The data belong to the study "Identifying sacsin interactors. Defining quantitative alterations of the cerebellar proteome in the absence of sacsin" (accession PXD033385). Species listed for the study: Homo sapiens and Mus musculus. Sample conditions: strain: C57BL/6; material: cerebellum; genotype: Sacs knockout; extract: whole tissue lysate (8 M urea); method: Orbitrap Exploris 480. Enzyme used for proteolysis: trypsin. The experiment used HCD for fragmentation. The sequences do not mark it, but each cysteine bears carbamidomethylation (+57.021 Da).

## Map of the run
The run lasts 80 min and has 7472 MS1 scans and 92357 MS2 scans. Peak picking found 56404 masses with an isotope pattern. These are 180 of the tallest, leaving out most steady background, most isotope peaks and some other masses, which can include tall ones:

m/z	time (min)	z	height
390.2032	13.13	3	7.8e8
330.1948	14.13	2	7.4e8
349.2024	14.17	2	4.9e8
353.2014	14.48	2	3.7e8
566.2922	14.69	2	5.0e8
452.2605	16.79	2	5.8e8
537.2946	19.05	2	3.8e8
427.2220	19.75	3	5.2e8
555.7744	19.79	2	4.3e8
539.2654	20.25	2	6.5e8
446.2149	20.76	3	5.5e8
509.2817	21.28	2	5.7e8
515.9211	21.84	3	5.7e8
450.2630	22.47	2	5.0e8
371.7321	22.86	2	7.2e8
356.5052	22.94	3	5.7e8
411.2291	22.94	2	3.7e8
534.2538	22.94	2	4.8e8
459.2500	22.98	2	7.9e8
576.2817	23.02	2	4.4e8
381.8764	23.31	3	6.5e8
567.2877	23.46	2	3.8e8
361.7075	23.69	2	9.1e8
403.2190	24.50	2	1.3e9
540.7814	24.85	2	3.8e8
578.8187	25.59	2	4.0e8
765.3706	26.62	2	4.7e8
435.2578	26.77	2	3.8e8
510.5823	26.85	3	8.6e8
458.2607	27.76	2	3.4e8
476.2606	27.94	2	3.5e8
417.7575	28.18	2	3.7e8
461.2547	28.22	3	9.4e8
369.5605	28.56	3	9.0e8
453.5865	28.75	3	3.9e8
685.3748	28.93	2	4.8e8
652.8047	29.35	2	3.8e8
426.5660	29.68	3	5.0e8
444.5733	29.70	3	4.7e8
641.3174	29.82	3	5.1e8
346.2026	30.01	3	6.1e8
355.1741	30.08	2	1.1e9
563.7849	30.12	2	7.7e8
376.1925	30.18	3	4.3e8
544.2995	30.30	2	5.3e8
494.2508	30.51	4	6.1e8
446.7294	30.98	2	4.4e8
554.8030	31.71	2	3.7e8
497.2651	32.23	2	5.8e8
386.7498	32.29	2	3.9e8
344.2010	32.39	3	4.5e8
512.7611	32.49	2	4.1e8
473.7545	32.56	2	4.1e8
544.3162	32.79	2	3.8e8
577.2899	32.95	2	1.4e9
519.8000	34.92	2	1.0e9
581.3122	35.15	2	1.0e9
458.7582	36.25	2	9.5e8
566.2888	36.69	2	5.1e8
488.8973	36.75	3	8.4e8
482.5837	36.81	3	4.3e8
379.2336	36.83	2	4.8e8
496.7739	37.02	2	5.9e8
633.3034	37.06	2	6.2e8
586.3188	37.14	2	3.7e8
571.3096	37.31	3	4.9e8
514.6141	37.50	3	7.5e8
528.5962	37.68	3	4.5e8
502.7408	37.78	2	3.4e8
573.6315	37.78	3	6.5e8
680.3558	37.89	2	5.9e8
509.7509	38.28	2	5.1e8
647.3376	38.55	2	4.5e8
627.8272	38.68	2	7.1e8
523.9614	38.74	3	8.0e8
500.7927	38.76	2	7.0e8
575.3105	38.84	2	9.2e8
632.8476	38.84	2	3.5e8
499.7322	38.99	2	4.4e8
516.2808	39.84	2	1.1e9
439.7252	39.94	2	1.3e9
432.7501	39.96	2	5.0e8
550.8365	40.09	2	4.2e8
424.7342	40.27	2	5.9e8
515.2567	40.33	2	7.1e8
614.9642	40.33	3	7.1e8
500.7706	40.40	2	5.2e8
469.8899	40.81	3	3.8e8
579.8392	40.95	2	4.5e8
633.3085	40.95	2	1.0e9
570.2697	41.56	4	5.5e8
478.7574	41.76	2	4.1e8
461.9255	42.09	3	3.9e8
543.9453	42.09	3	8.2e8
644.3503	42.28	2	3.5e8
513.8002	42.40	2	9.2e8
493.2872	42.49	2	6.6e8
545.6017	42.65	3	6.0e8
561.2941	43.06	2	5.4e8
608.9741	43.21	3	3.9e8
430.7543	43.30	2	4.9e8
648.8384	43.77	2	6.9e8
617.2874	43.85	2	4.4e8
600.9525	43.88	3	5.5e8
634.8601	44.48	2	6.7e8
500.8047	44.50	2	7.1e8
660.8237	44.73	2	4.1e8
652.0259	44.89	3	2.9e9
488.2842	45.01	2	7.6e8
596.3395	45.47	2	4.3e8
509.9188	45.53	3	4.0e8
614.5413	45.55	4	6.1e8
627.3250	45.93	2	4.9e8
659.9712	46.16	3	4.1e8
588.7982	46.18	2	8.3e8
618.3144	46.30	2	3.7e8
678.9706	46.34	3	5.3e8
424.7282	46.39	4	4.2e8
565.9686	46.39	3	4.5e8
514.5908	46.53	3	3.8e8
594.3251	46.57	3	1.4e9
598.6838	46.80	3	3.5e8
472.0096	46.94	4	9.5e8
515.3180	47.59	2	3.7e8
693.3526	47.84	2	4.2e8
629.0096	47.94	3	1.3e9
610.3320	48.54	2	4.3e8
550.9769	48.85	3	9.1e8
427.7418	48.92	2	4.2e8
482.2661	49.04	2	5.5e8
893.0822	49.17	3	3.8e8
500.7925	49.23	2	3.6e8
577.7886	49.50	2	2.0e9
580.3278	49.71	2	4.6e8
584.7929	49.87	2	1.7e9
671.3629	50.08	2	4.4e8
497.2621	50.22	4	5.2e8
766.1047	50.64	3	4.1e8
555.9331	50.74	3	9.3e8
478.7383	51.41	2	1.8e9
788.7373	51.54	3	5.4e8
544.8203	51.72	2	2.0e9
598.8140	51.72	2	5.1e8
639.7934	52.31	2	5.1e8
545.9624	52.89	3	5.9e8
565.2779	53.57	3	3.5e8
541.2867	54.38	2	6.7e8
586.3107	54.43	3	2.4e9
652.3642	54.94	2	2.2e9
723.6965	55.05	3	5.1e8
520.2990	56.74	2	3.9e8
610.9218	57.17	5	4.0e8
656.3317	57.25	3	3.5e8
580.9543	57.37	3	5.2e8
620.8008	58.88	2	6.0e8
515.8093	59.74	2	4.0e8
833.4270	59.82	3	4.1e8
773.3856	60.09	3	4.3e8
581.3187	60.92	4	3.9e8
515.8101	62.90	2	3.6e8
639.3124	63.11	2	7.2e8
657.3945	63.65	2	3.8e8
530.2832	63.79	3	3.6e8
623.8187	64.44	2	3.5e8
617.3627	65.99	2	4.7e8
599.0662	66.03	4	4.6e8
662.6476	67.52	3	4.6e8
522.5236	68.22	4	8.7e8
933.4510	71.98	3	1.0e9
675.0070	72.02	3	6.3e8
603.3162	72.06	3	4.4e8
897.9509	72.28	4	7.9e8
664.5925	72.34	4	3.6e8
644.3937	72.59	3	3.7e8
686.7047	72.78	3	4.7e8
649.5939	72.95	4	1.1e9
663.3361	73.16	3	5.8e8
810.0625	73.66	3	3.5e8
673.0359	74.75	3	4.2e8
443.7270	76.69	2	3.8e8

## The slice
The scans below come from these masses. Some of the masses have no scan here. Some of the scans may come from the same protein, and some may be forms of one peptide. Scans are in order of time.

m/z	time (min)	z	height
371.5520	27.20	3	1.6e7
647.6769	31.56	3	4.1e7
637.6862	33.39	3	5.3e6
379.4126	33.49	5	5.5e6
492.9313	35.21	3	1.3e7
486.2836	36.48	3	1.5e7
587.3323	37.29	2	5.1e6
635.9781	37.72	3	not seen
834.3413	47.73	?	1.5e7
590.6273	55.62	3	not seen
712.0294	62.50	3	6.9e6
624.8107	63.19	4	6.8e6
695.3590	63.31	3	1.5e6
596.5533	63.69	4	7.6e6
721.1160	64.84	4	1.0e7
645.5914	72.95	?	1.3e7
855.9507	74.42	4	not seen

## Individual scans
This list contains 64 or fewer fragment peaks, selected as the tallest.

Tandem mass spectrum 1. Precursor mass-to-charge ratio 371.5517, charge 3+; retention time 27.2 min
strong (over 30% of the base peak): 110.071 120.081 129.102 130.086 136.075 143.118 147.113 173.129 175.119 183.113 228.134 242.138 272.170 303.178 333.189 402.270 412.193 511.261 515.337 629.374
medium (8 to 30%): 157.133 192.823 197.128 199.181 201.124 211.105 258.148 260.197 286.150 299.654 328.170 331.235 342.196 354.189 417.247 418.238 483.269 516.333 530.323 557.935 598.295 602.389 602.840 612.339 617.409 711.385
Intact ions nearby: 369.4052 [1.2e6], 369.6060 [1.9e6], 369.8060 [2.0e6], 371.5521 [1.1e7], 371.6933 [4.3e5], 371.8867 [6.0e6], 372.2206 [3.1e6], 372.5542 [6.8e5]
Explained peaks:
129.10 → y1-H2O
130.09 → y1-NH3
147.11 → y1
260.20 → y2
286.15 → b2
299.65 → b6(2+)
331.24 → y3
402.27 → y4
412.19 → b4
483.27 → a5
511.26 → b5
598.30 → b6
602.39 → y6
711.39 → b7
Top hit: ERS(-h2o)GVSLAALK
Est. probability: 0.65
Alternatives: E(-h2o)RSGVSLAALK, probability 0.10; ERSGVS(-h2o)LAALK, probability 0.10; none of these, probability 0.15
The site of the modification is ambiguous.
Source protein: Histone H1.3 (H1-3, P43277) (or a close relative)

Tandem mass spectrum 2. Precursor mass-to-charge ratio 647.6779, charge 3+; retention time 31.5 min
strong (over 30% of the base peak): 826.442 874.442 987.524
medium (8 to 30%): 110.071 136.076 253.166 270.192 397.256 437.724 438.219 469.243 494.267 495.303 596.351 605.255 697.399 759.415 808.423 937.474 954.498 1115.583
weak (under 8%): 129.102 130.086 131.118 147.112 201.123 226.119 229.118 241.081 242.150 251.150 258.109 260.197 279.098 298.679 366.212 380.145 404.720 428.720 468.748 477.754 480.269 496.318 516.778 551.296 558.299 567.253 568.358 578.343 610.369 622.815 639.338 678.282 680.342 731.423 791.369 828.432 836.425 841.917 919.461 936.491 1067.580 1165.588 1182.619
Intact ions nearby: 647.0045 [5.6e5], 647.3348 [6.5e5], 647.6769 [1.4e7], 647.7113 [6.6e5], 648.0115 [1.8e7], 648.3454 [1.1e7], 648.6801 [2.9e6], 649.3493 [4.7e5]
Explained peaks:
110.07 → immonium H
129.10 → y1-H2O
130.09 → y1-NH3
136.08 → immonium Y
147.11 → y1
201.12 → int. DL-CO
226.12 → int. PQ
229.12 → int. DL
242.15 → int. LQ
251.15 → int. HL
253.17 → b2-NH3
258.11 → int. QE
260.20 → y2
270.19 → b2
279.10 → int. YD
298.68 → b5(2+)
380.15 → int. TYD
397.26 → y3
404.72 → y7-H2O(2+)
428.72 → b7-H2O(2+)
437.72 → b7(2+)
468.75 → y8-H2O(2+)
469.24 → y8-NH3(2+)
477.75 → y8(2+)
494.27 → b8(2+)
495.30 → b4
496.32 → y4
558.30 → b9(2+)
568.36 → a5
578.34 → b5-H2O
596.35 → b5
605.26 → int. PQTYD
610.37 → y5
622.82 → b10(2+)
697.40 → y6
731.42 → a6
759.42 → b6
808.42 → y7-H2O
826.44 → y7
836.43 → y14(2+)
874.44 → b7
936.49 → y8-H2O
937.47 → y8-NH3
954.50 → y8
987.52 → b8
1067.58 → y9
1115.58 → b9
1165.59 → y10-NH3
1182.62 → y10
Top hit: LRPQTYDLQESNVHLK
Est. probability: 0.99
Source protein: Septin-8 (Septin8, Q8CHH9)

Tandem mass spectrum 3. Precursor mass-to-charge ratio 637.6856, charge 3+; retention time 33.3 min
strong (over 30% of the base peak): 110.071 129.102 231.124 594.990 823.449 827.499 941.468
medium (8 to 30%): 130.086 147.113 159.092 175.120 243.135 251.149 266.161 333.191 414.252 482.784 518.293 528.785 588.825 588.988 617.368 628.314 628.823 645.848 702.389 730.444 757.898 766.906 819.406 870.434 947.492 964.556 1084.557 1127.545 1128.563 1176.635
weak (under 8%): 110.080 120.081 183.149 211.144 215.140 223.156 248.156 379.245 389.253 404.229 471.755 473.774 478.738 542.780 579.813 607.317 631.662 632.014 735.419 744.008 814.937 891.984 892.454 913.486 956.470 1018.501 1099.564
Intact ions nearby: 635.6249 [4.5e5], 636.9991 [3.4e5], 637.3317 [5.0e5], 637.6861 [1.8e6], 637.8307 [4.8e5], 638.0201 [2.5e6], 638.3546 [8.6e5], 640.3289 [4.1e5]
Explained peaks:
110.07 → immonium H
175.12 → y1
183.15 → int. PI-CO
211.14 → int. PI
215.14 → int. TL
223.16 → int. HL-CO
243.14 → int. LE
251.15 → int. HL
266.16 → b2
379.25 → b3
389.25 → y3
414.25 → y7(2+)
473.77 → y8-H2O(2+)
482.78 → y8(2+)
518.29 → y4
542.78 → b9(2+)
579.81 → y10-H2O(2+)
588.83 → y10(2+)
594.99 → y15(3+)
617.37 → y5
632.01 → p-NH3(3+)
645.85 → y11(2+)
702.39 → y12(2+)
730.44 → y6
735.42 → b6
757.90 → y13-H2O(2+)
766.91 → y13(2+)
814.94 → y14-NH3(2+)
823.45 → y14(2+)
827.50 → y7
891.98 → y15(2+)
947.49 → b8
964.56 → y8
1084.56 → b9
1176.64 → y10
Top hit: KHLEINPDHPIVETLR
Est. probability: 0.99
Source protein: Heat shock protein HSP 90-beta (Hsp90ab1, P11499)
Looks chimeric with: RENEVLEAWK/2 at m/z 637.33, with y1 147.11, y2 333.19, y3 404.23, b7 870.43, b8 941.47, b9 1127.55

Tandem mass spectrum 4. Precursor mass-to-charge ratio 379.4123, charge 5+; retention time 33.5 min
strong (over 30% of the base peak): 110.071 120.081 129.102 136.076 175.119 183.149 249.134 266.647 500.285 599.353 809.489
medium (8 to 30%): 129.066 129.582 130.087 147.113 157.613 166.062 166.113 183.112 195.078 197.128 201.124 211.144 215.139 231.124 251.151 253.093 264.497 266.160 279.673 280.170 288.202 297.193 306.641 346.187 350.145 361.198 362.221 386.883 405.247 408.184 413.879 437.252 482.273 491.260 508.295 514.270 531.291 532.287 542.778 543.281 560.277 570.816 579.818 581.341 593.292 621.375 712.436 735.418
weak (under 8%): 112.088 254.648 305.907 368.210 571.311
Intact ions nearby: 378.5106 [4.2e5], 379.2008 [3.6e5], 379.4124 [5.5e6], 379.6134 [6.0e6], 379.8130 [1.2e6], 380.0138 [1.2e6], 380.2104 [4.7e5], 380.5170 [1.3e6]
Compared with scan 3, the neutral mass is about 18.01 Da lighter. Shared peaks include that scan's b2, b6, b9(2+) and y1. Moved by the same mass, divided by the ion's charge: scan 3's y4 to 500.29, y5 to 599.35, y6 to 712.44, y7 to 809.49, y7(2+) to 405.25.
Explained peaks:
110.07 → immonium H
112.09 → immonium R-NH3
175.12 → y1
183.15 → int. PI-CO
197.13 → int. T(-h2o)L
211.14 → int. PI
249.13 → b2-NH3
251.15 → int. HL
253.09 → int. DH
254.65 → b4(2+)
266.16 → b2
288.20 → y2
350.15 → int. PDH
362.22 → b3-NH3
368.21 → b6(2+)
386.88 → y10(3+)
405.25 → y7(2+)
482.27 → y4-H2O
491.26 → b4-NH3
500.29 → y4
508.30 → b4
531.29 → y9(2+)
542.78 → b9(2+)
543.28 → b9(2+) 13C
570.82 → y10-H2O(2+)
571.31 → y10-NH3(2+)
579.82 → y10(2+)
581.34 → y5-H2O
599.35 → y5
621.38 → b5
712.44 → y6
735.42 → b6
809.49 → y7
Top hit: KHLEINPDHPIVET(-h2o)LR
Est. probability: 0.65
Alternatives: KHLEINPDHPIVE(-h2o)TLR, probability 0.25
The site of the modification is ambiguous.
Source protein: Heat shock protein HSP 90-beta (Hsp90ab1, P11499)

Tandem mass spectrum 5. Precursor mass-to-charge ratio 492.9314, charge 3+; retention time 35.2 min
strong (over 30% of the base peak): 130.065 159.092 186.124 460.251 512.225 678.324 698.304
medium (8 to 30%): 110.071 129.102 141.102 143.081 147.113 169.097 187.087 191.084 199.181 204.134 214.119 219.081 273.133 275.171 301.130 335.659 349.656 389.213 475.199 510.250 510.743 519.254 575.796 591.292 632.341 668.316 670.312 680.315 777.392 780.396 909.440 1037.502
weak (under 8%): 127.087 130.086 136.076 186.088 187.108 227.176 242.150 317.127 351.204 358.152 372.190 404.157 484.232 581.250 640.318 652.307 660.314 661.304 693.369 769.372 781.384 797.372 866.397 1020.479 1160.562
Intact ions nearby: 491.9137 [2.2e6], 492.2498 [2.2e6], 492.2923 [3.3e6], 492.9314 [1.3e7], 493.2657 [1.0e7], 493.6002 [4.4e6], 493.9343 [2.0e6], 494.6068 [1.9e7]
Explained peaks:
129.10 → y1-H2O
130.09 → y1-NH3
147.11 → y1
186.12 → a2
214.12 → b2
510.25 → y8-H2O(2+)
510.74 → y8-NH3(2+)
519.25 → y8(2+)
575.80 → y9(2+)
632.34 → y10(2+)
693.37 → y5
780.40 → y6
909.44 → y7
1020.48 → y8-NH3
1037.50 → y8
Top hit: NVLIQESENFRK
Est. probability: 0.99
Source protein: Liprin-alpha-2 (Ppfia2, Q8BSS9)
Looks chimeric with: HYGPGWVSMANAGK/3 at m/z 492.23, with y2 204.13, y3 275.17, b2 301.13, b3 358.15, y4 389.21, y5 460.25, b5 512.23, y6 591.29, y7 678.32, b6 698.30, y8 777.39, b7 797.37

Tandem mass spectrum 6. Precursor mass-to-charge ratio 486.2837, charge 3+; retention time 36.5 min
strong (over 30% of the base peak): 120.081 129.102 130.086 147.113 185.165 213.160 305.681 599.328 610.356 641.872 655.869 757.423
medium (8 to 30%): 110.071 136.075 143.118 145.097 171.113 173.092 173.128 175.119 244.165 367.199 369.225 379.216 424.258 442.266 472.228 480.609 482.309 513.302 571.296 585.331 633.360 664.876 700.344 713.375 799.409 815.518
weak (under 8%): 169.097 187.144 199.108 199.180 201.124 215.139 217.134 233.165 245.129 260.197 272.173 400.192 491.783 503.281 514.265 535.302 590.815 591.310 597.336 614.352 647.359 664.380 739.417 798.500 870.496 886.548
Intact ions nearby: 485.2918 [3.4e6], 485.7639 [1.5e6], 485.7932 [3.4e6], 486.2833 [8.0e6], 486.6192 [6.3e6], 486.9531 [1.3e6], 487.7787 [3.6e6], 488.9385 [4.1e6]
Explained peaks:
129.10 → y1-H2O
130.09 → y1-NH3
147.11 → y1
260.20 → y2
472.23 → b3
480.61 → p-NH3(3+)
491.78 → b8(2+)
535.30 → b9(2+)
571.30 → b4
590.82 → b10-NH3(2+)
599.33 → b10(2+)
641.87 → y11-H2O(2+)
647.36 → b11-NH3(2+)
655.87 → b11(2+)
713.38 → b6
815.52 → y7
886.55 → y8
Top hit: RWEVAALRSQLK
Est. probability: 0.99
Source protein: Cytochrome b-c1 complex subunit 2, mitochondrial (Uqcrc2, Q9DB77)
Looks chimeric with: VIFPAPTPK/2 at m/z 485.29, with b2 213.16, y2 244.17, y4 442.27, y5 513.30, y6 610.36, y7 757.42

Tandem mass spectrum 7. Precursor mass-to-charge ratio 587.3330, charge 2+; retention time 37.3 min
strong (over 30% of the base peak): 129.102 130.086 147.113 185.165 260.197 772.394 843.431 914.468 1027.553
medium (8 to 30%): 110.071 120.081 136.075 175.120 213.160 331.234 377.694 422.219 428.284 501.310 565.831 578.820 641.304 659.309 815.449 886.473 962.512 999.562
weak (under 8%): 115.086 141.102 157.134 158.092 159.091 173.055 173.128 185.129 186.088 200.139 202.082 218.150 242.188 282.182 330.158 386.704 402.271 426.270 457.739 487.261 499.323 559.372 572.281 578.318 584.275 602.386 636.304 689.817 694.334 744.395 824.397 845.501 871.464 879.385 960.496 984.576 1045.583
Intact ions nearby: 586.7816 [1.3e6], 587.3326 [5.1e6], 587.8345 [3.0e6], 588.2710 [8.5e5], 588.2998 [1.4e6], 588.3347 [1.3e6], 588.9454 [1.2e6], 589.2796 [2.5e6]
Explained peaks:
129.10 → y1-H2O
130.09 → y1-NH3
147.11 → y1
157.13 → int. LA-CO
173.06 → b1
185.13 → int. LA
242.19 → y2-H2O
260.20 → y2
330.16 → b6(2+)
331.23 → y3
377.69 → b7-H2O(2+)
386.70 → b7(2+)
402.27 → y4
422.22 → b8(2+)
457.74 → b9(2+)
501.31 → y10(2+)
572.28 → b5
578.82 → p-NH3(2+)
602.39 → y6
641.30 → b6-H2O
659.31 → b6
744.40 → a7
772.39 → b7
843.43 → b8
845.50 → y9
886.47 → a9
914.47 → b9
984.58 → y10-NH3
999.56 → a10
1027.55 → b10
Top hit: (carb)-ERSGVSLAALK
Est. probability: 0.80
Alternatives: none of these, probability 0.20
Source protein: Histone H1.3 (H1-3, P43277) (or a close relative), if the peptide is right

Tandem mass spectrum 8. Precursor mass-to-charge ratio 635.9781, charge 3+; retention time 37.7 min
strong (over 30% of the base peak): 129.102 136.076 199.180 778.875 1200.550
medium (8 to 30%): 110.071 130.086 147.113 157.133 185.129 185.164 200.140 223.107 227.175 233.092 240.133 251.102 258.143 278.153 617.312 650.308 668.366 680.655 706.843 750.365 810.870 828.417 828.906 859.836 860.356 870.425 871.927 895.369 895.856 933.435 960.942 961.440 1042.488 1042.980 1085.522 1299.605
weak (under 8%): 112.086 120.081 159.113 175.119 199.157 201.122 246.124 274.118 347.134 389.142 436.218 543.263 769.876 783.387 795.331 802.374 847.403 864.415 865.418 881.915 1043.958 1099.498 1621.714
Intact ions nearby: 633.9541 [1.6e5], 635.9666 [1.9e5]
Explained peaks:
112.09 → immonium R-NH3
129.10 → y1-H2O
130.09 → y1-NH3
136.08 → immonium Y
147.11 → y1
201.12 → int. SL
223.11 → a2
233.09 → b2-H2O
240.13 → int. GSL-H2O
251.10 → b2
258.14 → int. GSL
543.26 → y9(2+)
650.31 → y11(2+)
668.37 → y5
706.84 → y12(2+)
750.37 → y13(2+)
769.88 → y14-H2O(2+)
778.88 → y14(2+)
783.39 → y6
828.42 → y15(2+)
870.43 → y7
871.93 → y16(2+)
1085.52 → y9
1200.55 → y10
1299.61 → y11
Top hit: YSVGSLVDSQSDYRTTK
Est. probability: 0.99
Source protein: Liprin-alpha-2 (Ppfia2, Q8BSS9)

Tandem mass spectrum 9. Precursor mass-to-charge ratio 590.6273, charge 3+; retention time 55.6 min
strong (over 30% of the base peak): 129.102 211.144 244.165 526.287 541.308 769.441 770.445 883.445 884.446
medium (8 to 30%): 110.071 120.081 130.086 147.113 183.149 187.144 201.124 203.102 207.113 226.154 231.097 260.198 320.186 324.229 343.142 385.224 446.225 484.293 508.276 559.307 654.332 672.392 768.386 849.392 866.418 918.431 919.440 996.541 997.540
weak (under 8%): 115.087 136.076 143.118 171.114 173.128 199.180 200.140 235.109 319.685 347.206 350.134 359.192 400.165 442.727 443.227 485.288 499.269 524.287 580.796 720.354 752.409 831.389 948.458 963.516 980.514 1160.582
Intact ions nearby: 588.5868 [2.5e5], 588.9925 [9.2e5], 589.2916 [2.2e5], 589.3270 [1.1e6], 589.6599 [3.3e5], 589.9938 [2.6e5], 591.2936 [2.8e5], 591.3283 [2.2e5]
Explained peaks:
120.08 → immonium F
129.10 → y1-H2O
130.09 → y1-NH3
147.11 → y1
207.11 → a2
235.11 → b2
260.20 → y2
350.13 → b3
580.80 → y10(2+)
654.33 → y11(2+)
768.39 → y13(2+)
1160.58 → y10
Top hit: SFDIFSDEEVRQGLK
Est. probability: 0.80
Alternatives: none of these, probability 0.20
Source protein: Glutaredoxin-3 (Glrx3, Q9CQM9), if the peptide is right

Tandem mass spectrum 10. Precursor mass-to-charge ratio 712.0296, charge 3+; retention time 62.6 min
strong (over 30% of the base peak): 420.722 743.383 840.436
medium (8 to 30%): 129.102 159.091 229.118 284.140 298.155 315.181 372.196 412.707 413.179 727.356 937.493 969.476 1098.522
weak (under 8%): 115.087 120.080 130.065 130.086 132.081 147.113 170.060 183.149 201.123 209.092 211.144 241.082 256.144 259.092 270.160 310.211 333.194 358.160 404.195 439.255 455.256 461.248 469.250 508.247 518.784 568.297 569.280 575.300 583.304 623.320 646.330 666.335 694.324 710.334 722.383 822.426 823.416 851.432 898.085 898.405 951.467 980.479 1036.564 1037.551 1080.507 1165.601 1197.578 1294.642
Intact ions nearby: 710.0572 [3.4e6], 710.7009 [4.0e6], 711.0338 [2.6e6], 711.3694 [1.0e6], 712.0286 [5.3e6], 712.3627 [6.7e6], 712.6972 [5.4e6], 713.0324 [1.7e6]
Explained peaks:
129.10 → y1-H2O
130.09 → y1-NH3
147.11 → y1
159.09 → immonium W
183.15 → int. PL-CO
201.12 → int. VE-CO
211.14 → int. PL
229.12 → int. VE
241.08 → int. EE-H2O
256.14 → int. PW-CO
259.09 → int. EE
284.14 → int. PW
298.16 → b2-NH3
310.21 → int. PLV
315.18 → b2
333.19 → y2
358.16 → int. VEE
372.20 → y6(2+)
404.20 → b6-NH3(2+)
412.71 → b6(2+)
413.18 → int. PWE
420.72 → y7(2+)
439.26 → int. EPLV
461.25 → y3
469.25 → b7(2+)
508.25 → int. PPANQ
518.78 → b8(2+)
568.30 → int. PLVEE
583.30 → b9(2+)
623.32 → int. PWEPL
646.33 → y5
710.33 → b5-NH3
722.38 → int. PWEPLV
727.36 → b5
743.38 → y6
823.42 → y7-NH3
840.44 → y7
937.49 → b7
951.47 → y8-H2O
969.48 → y8
1036.56 → b8
1080.51 → y9-H2O
1098.52 → y9
1165.60 → b9
1197.58 → y10
1294.64 → b10
Top hit: WKPWEPLVEEPPANQWK
Est. probability: 0.99
Source protein: NADH dehydrogenase [ubiquinone] 1 alpha subcomplex subunit 5 (Ndufa5, Q9CPP6)

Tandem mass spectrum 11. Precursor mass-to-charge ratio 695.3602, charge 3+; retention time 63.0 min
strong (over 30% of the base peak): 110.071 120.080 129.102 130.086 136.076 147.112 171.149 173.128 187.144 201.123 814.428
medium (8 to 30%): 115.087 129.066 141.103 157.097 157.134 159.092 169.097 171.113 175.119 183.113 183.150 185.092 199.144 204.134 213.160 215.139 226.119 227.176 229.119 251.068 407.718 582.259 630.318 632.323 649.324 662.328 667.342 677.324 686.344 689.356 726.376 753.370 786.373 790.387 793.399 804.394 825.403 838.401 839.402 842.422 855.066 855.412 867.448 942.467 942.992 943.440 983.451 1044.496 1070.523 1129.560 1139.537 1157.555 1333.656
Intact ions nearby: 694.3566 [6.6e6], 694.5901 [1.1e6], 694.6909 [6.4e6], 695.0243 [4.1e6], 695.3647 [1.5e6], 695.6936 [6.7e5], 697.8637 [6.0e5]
Explained peaks:
110.07 → immonium H
120.08 → immonium F
129.10 → y1-H2O
130.09 → y1-NH3
147.11 → y1
157.10 → int. VG
171.11 → int. LG
173.13 → a2
183.11 → b2-H2O
201.12 → b2
213.16 → int. LV
407.72 → y7(2+)
667.34 → y12(2+)
689.36 → p-H2O(3+)
814.43 → y7
842.42 → y16(2+)
942.47 → y18(2+)
1070.52 → b11
1129.56 → y10
1139.54 → b12-H2O
1157.56 → b12
1333.66 → y12
Top hit: SLSLGGHVGFDSLPDQLVS(fo)K
Est. probability: 0.35
Alternatives: none of these, probability 0.65
Source protein: Septin-8 (Septin8, Q8CHH9), if the peptide is right

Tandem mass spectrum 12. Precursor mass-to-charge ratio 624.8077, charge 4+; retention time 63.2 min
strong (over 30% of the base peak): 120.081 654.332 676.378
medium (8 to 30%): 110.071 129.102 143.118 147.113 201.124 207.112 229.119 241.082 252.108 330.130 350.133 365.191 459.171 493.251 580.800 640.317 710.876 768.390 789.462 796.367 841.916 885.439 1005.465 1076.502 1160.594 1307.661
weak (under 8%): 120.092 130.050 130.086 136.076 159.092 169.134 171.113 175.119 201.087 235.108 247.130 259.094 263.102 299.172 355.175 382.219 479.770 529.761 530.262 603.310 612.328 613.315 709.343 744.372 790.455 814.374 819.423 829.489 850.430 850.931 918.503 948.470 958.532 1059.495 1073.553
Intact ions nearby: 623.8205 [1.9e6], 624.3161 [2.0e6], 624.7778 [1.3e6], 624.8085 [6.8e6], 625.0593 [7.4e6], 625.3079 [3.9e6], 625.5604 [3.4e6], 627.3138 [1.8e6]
Explained peaks:
110.07 → immonium H
120.08 → immonium F
129.10 → y1-H2O
130.09 → y1-NH3
143.12 → int. GL-CO
147.11 → y1
171.11 → int. GL
201.12 → int. DI-CO
207.11 → int. FS-CO
229.12 → int. DI
235.11 → int. FS
241.08 → int. EE-H2O
247.13 → b4(2+)
252.11 → b2
259.09 → int. EE
263.10 → int. FD
299.17 → int. QGL
350.13 → int. SFD
355.18 → b6-H2O(2+)
365.19 → b3
479.77 → y8(2+)
493.25 → b4
580.80 → y10(2+)
612.33 → a5
640.32 → b5
654.33 → y11(2+)
709.34 → b6-H2O
710.88 → y12(2+)
768.39 → y13(2+)
796.37 → b7-H2O
814.37 → b7
829.49 → y7
841.92 → y14(2+)
885.44 → y15(2+)
958.53 → y8
1073.55 → y9
1160.59 → y10
1307.66 → y11
Top hit: HNIQFSSFDIFSDEEVRQGLK
Est. probability: 0.99
Source protein: Glutaredoxin-3 (Glrx3, Q9CQM9)

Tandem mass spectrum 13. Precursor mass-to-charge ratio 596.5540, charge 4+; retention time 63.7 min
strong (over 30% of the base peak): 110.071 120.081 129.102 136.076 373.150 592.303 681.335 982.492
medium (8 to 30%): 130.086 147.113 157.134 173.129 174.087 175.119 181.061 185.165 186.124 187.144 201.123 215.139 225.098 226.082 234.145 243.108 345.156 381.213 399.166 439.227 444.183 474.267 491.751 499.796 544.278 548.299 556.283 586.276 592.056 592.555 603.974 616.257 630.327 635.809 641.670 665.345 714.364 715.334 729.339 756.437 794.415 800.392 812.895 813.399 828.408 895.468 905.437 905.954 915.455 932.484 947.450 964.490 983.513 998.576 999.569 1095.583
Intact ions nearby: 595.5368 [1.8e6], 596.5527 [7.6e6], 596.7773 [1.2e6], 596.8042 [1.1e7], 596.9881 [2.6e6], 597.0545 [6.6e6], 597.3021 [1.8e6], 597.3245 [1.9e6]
Explained peaks:
110.07 → immonium H
120.08 → immonium F
129.10 → y1-H2O
130.09 → y1-NH3
136.08 → immonium Y
147.11 → y1
173.13 → int. IS-CO
186.12 → int. GK
187.14 → int. TL-CO
201.12 → int. IS
215.14 → int. TL
225.10 → b2-H2O
226.08 → b2-NH3
234.15 → y2
243.11 → b2
373.15 → b3-NH3
381.21 → y3
439.23 → y7-H2O(2+)
444.18 → b4-NH3
491.75 → y8(2+)
544.28 → y4
548.30 → y9(2+)
556.28 → b5-H2O
586.28 → b11-H2O(2+)
592.06 → p-H2O(4+)
592.30 → p-NH3(4+)
592.56 → p-NH3(4+) 13C
603.97 → y16(3+)
635.81 → b12-H2O(2+)
641.67 → y17(3+)
665.35 → y18(3+)
681.34 → y5
714.36 → y19(3+)
794.42 → y6
812.90 → y14(2+)
813.40 → y14(2+) 13C
895.47 → y7
964.49 → y8-H2O
982.49 → y8
1095.58 → y9
Top hit: QNFALGKGDEEVISTLHYFSK
Est. probability: 0.99
Source protein: DCC-interacting protein 13-beta (Appl2, Q8K3G9)

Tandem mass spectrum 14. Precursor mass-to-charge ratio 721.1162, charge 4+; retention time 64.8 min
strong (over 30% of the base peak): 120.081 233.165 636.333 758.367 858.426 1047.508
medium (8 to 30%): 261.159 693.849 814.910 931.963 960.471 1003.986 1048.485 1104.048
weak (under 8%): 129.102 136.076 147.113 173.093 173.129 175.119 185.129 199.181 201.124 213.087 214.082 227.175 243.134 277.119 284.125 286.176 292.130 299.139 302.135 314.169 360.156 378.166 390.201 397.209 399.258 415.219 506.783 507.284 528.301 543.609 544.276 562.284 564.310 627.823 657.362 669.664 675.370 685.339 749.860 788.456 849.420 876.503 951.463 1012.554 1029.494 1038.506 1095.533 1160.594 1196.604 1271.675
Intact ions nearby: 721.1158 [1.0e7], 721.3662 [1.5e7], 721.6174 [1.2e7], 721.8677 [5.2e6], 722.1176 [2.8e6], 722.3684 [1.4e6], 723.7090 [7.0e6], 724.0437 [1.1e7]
Explained peaks:
120.08 → immonium F
136.08 → immonium Y
173.09 → int. TA
173.13 → int. LS-CO
175.12 → y1
185.13 → int. AL
199.18 → int. LL-CO
201.12 → int. LS
213.09 → int. DP
227.18 → int. LL
233.17 → a2
243.13 → int. LE
261.16 → b2
277.12 → int. FE
284.13 → int. ETA-H2O
286.18 → int. TAL
292.13 → int. SGF
302.14 → int. ETA
360.16 → int. FET-H2O
378.17 → int. FET
390.20 → b3
399.26 → int. TALL
415.22 → int. ETAL
543.61 → y13(3+)
544.28 → b5-H2O
562.28 → b5
627.82 → y10-NH3(2+)
636.33 → y10(2+)
657.36 → b6-H2O
669.66 → y17(3+)
675.37 → b6
685.34 → y11-NH3(2+)
693.85 → y11(2+)
749.86 → y12-NH3(2+)
758.37 → y12(2+)
788.46 → b7
814.91 → y13(2+)
849.42 → y14-H2O(2+)
858.43 → y14(2+)
931.96 → y15(2+)
951.46 → y16-H2O(2+)
960.47 → y16(2+)
1003.99 → y17(2+)
1038.51 → y18-H2O(2+)
1047.51 → y18(2+)
1095.53 → y19-NH3(2+)
1104.05 → y19(2+)
1160.59 → y20(2+)
Top hit: LFETALLSSGFSLEDPQTHSNRIYR
Est. probability: 0.99
Source protein: Heat shock protein HSP 90-beta (Hsp90ab1, P11499)

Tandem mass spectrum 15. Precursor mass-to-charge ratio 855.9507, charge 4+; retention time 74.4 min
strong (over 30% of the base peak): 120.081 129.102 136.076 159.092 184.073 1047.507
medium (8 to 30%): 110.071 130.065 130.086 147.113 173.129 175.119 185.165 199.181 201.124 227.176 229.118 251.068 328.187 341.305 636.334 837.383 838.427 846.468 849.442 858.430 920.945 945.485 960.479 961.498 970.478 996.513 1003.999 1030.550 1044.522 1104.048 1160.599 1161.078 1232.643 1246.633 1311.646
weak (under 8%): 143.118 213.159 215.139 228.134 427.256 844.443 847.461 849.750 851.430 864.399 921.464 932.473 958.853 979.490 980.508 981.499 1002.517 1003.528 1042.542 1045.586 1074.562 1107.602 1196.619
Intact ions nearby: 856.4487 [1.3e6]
Compared with scan 14, this peptide measures about 539.34 Da heavier. Shared peaks include scan 14's y1, y10(2+), y14(2+), y16(2+), y17(2+), y18(2+), y19(2+) and y20(2+).
Explained peaks:
110.07 → immonium H
120.08 → immonium F
136.08 → immonium Y
175.12 → y1
201.12 → a2
229.12 → b2
328.19 → b3
427.26 → b4
636.33 → y10(2+)
858.43 → y14(2+)
960.48 → y16(2+)
1004.00 → y17(2+)
1047.51 → y18(2+)
1104.05 → y19(2+)
1160.60 → y20(2+)
1246.63 → y22(2+)
Top hit: DLVVLLFETALLSSGFSLEDPQTHSNRIYR
Est. probability: 0.90
Source protein: Heat shock protein HSP 90-beta (Hsp90ab1, P11499)

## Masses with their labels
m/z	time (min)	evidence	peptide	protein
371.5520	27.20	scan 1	ERS(-h2o)GVSLAALK (site uncertain)	H1-3 (or a close relative)
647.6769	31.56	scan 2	LRPQTYDLQESNVHLK	Septin8
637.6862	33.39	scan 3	KHLEINPDHPIVETLR	Hsp90ab1
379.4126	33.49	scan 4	KHLEINPDHPIVET(-h2o)LR (site uncertain)	Hsp90ab1
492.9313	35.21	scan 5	NVLIQESENFRK	Ppfia2
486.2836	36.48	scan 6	RWEVAALRSQLK	Uqcrc2
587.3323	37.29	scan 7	(carb)-ERSGVSLAALK (uncertain)	H1-3 (or a close relative), if the peptide is right
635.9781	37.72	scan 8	YSVGSLVDSQSDYRTTK	Ppfia2
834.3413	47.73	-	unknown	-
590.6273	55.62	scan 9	SFDIFSDEEVRQGLK (uncertain)	Glrx3, if the peptide is right
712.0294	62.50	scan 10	WKPWEPLVEEPPANQWK	Ndufa5
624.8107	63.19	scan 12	HNIQFSSFDIFSDEEVRQGLK	Glrx3
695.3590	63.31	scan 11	SLSLGGHVGFDSLPDQLVS(fo)K (only a guess)	Septin8, if the peptide is right
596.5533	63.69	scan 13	QNFALGKGDEEVISTLHYFSK	Appl2
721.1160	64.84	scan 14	LFETALLSSGFSLEDPQTHSNRIYR	Hsp90ab1
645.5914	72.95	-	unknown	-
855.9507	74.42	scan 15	DLVVLLFETALLSSGFSLEDPQTHSNRIYR	Hsp90ab1

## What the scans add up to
- Scans 3, 4, 14 and 15: 3 peptides of Heat shock protein HSP 90-beta (Hsp90ab1, P11499). These scans cover residues 624-639 and 653-682 of its 724 residues.
- Scans 5 and 8: 2 peptides of Liprin-alpha-2 (Ppfia2, Q8BSS9). These scans cover residues 495-506 and 557-573 of its 1257 residues.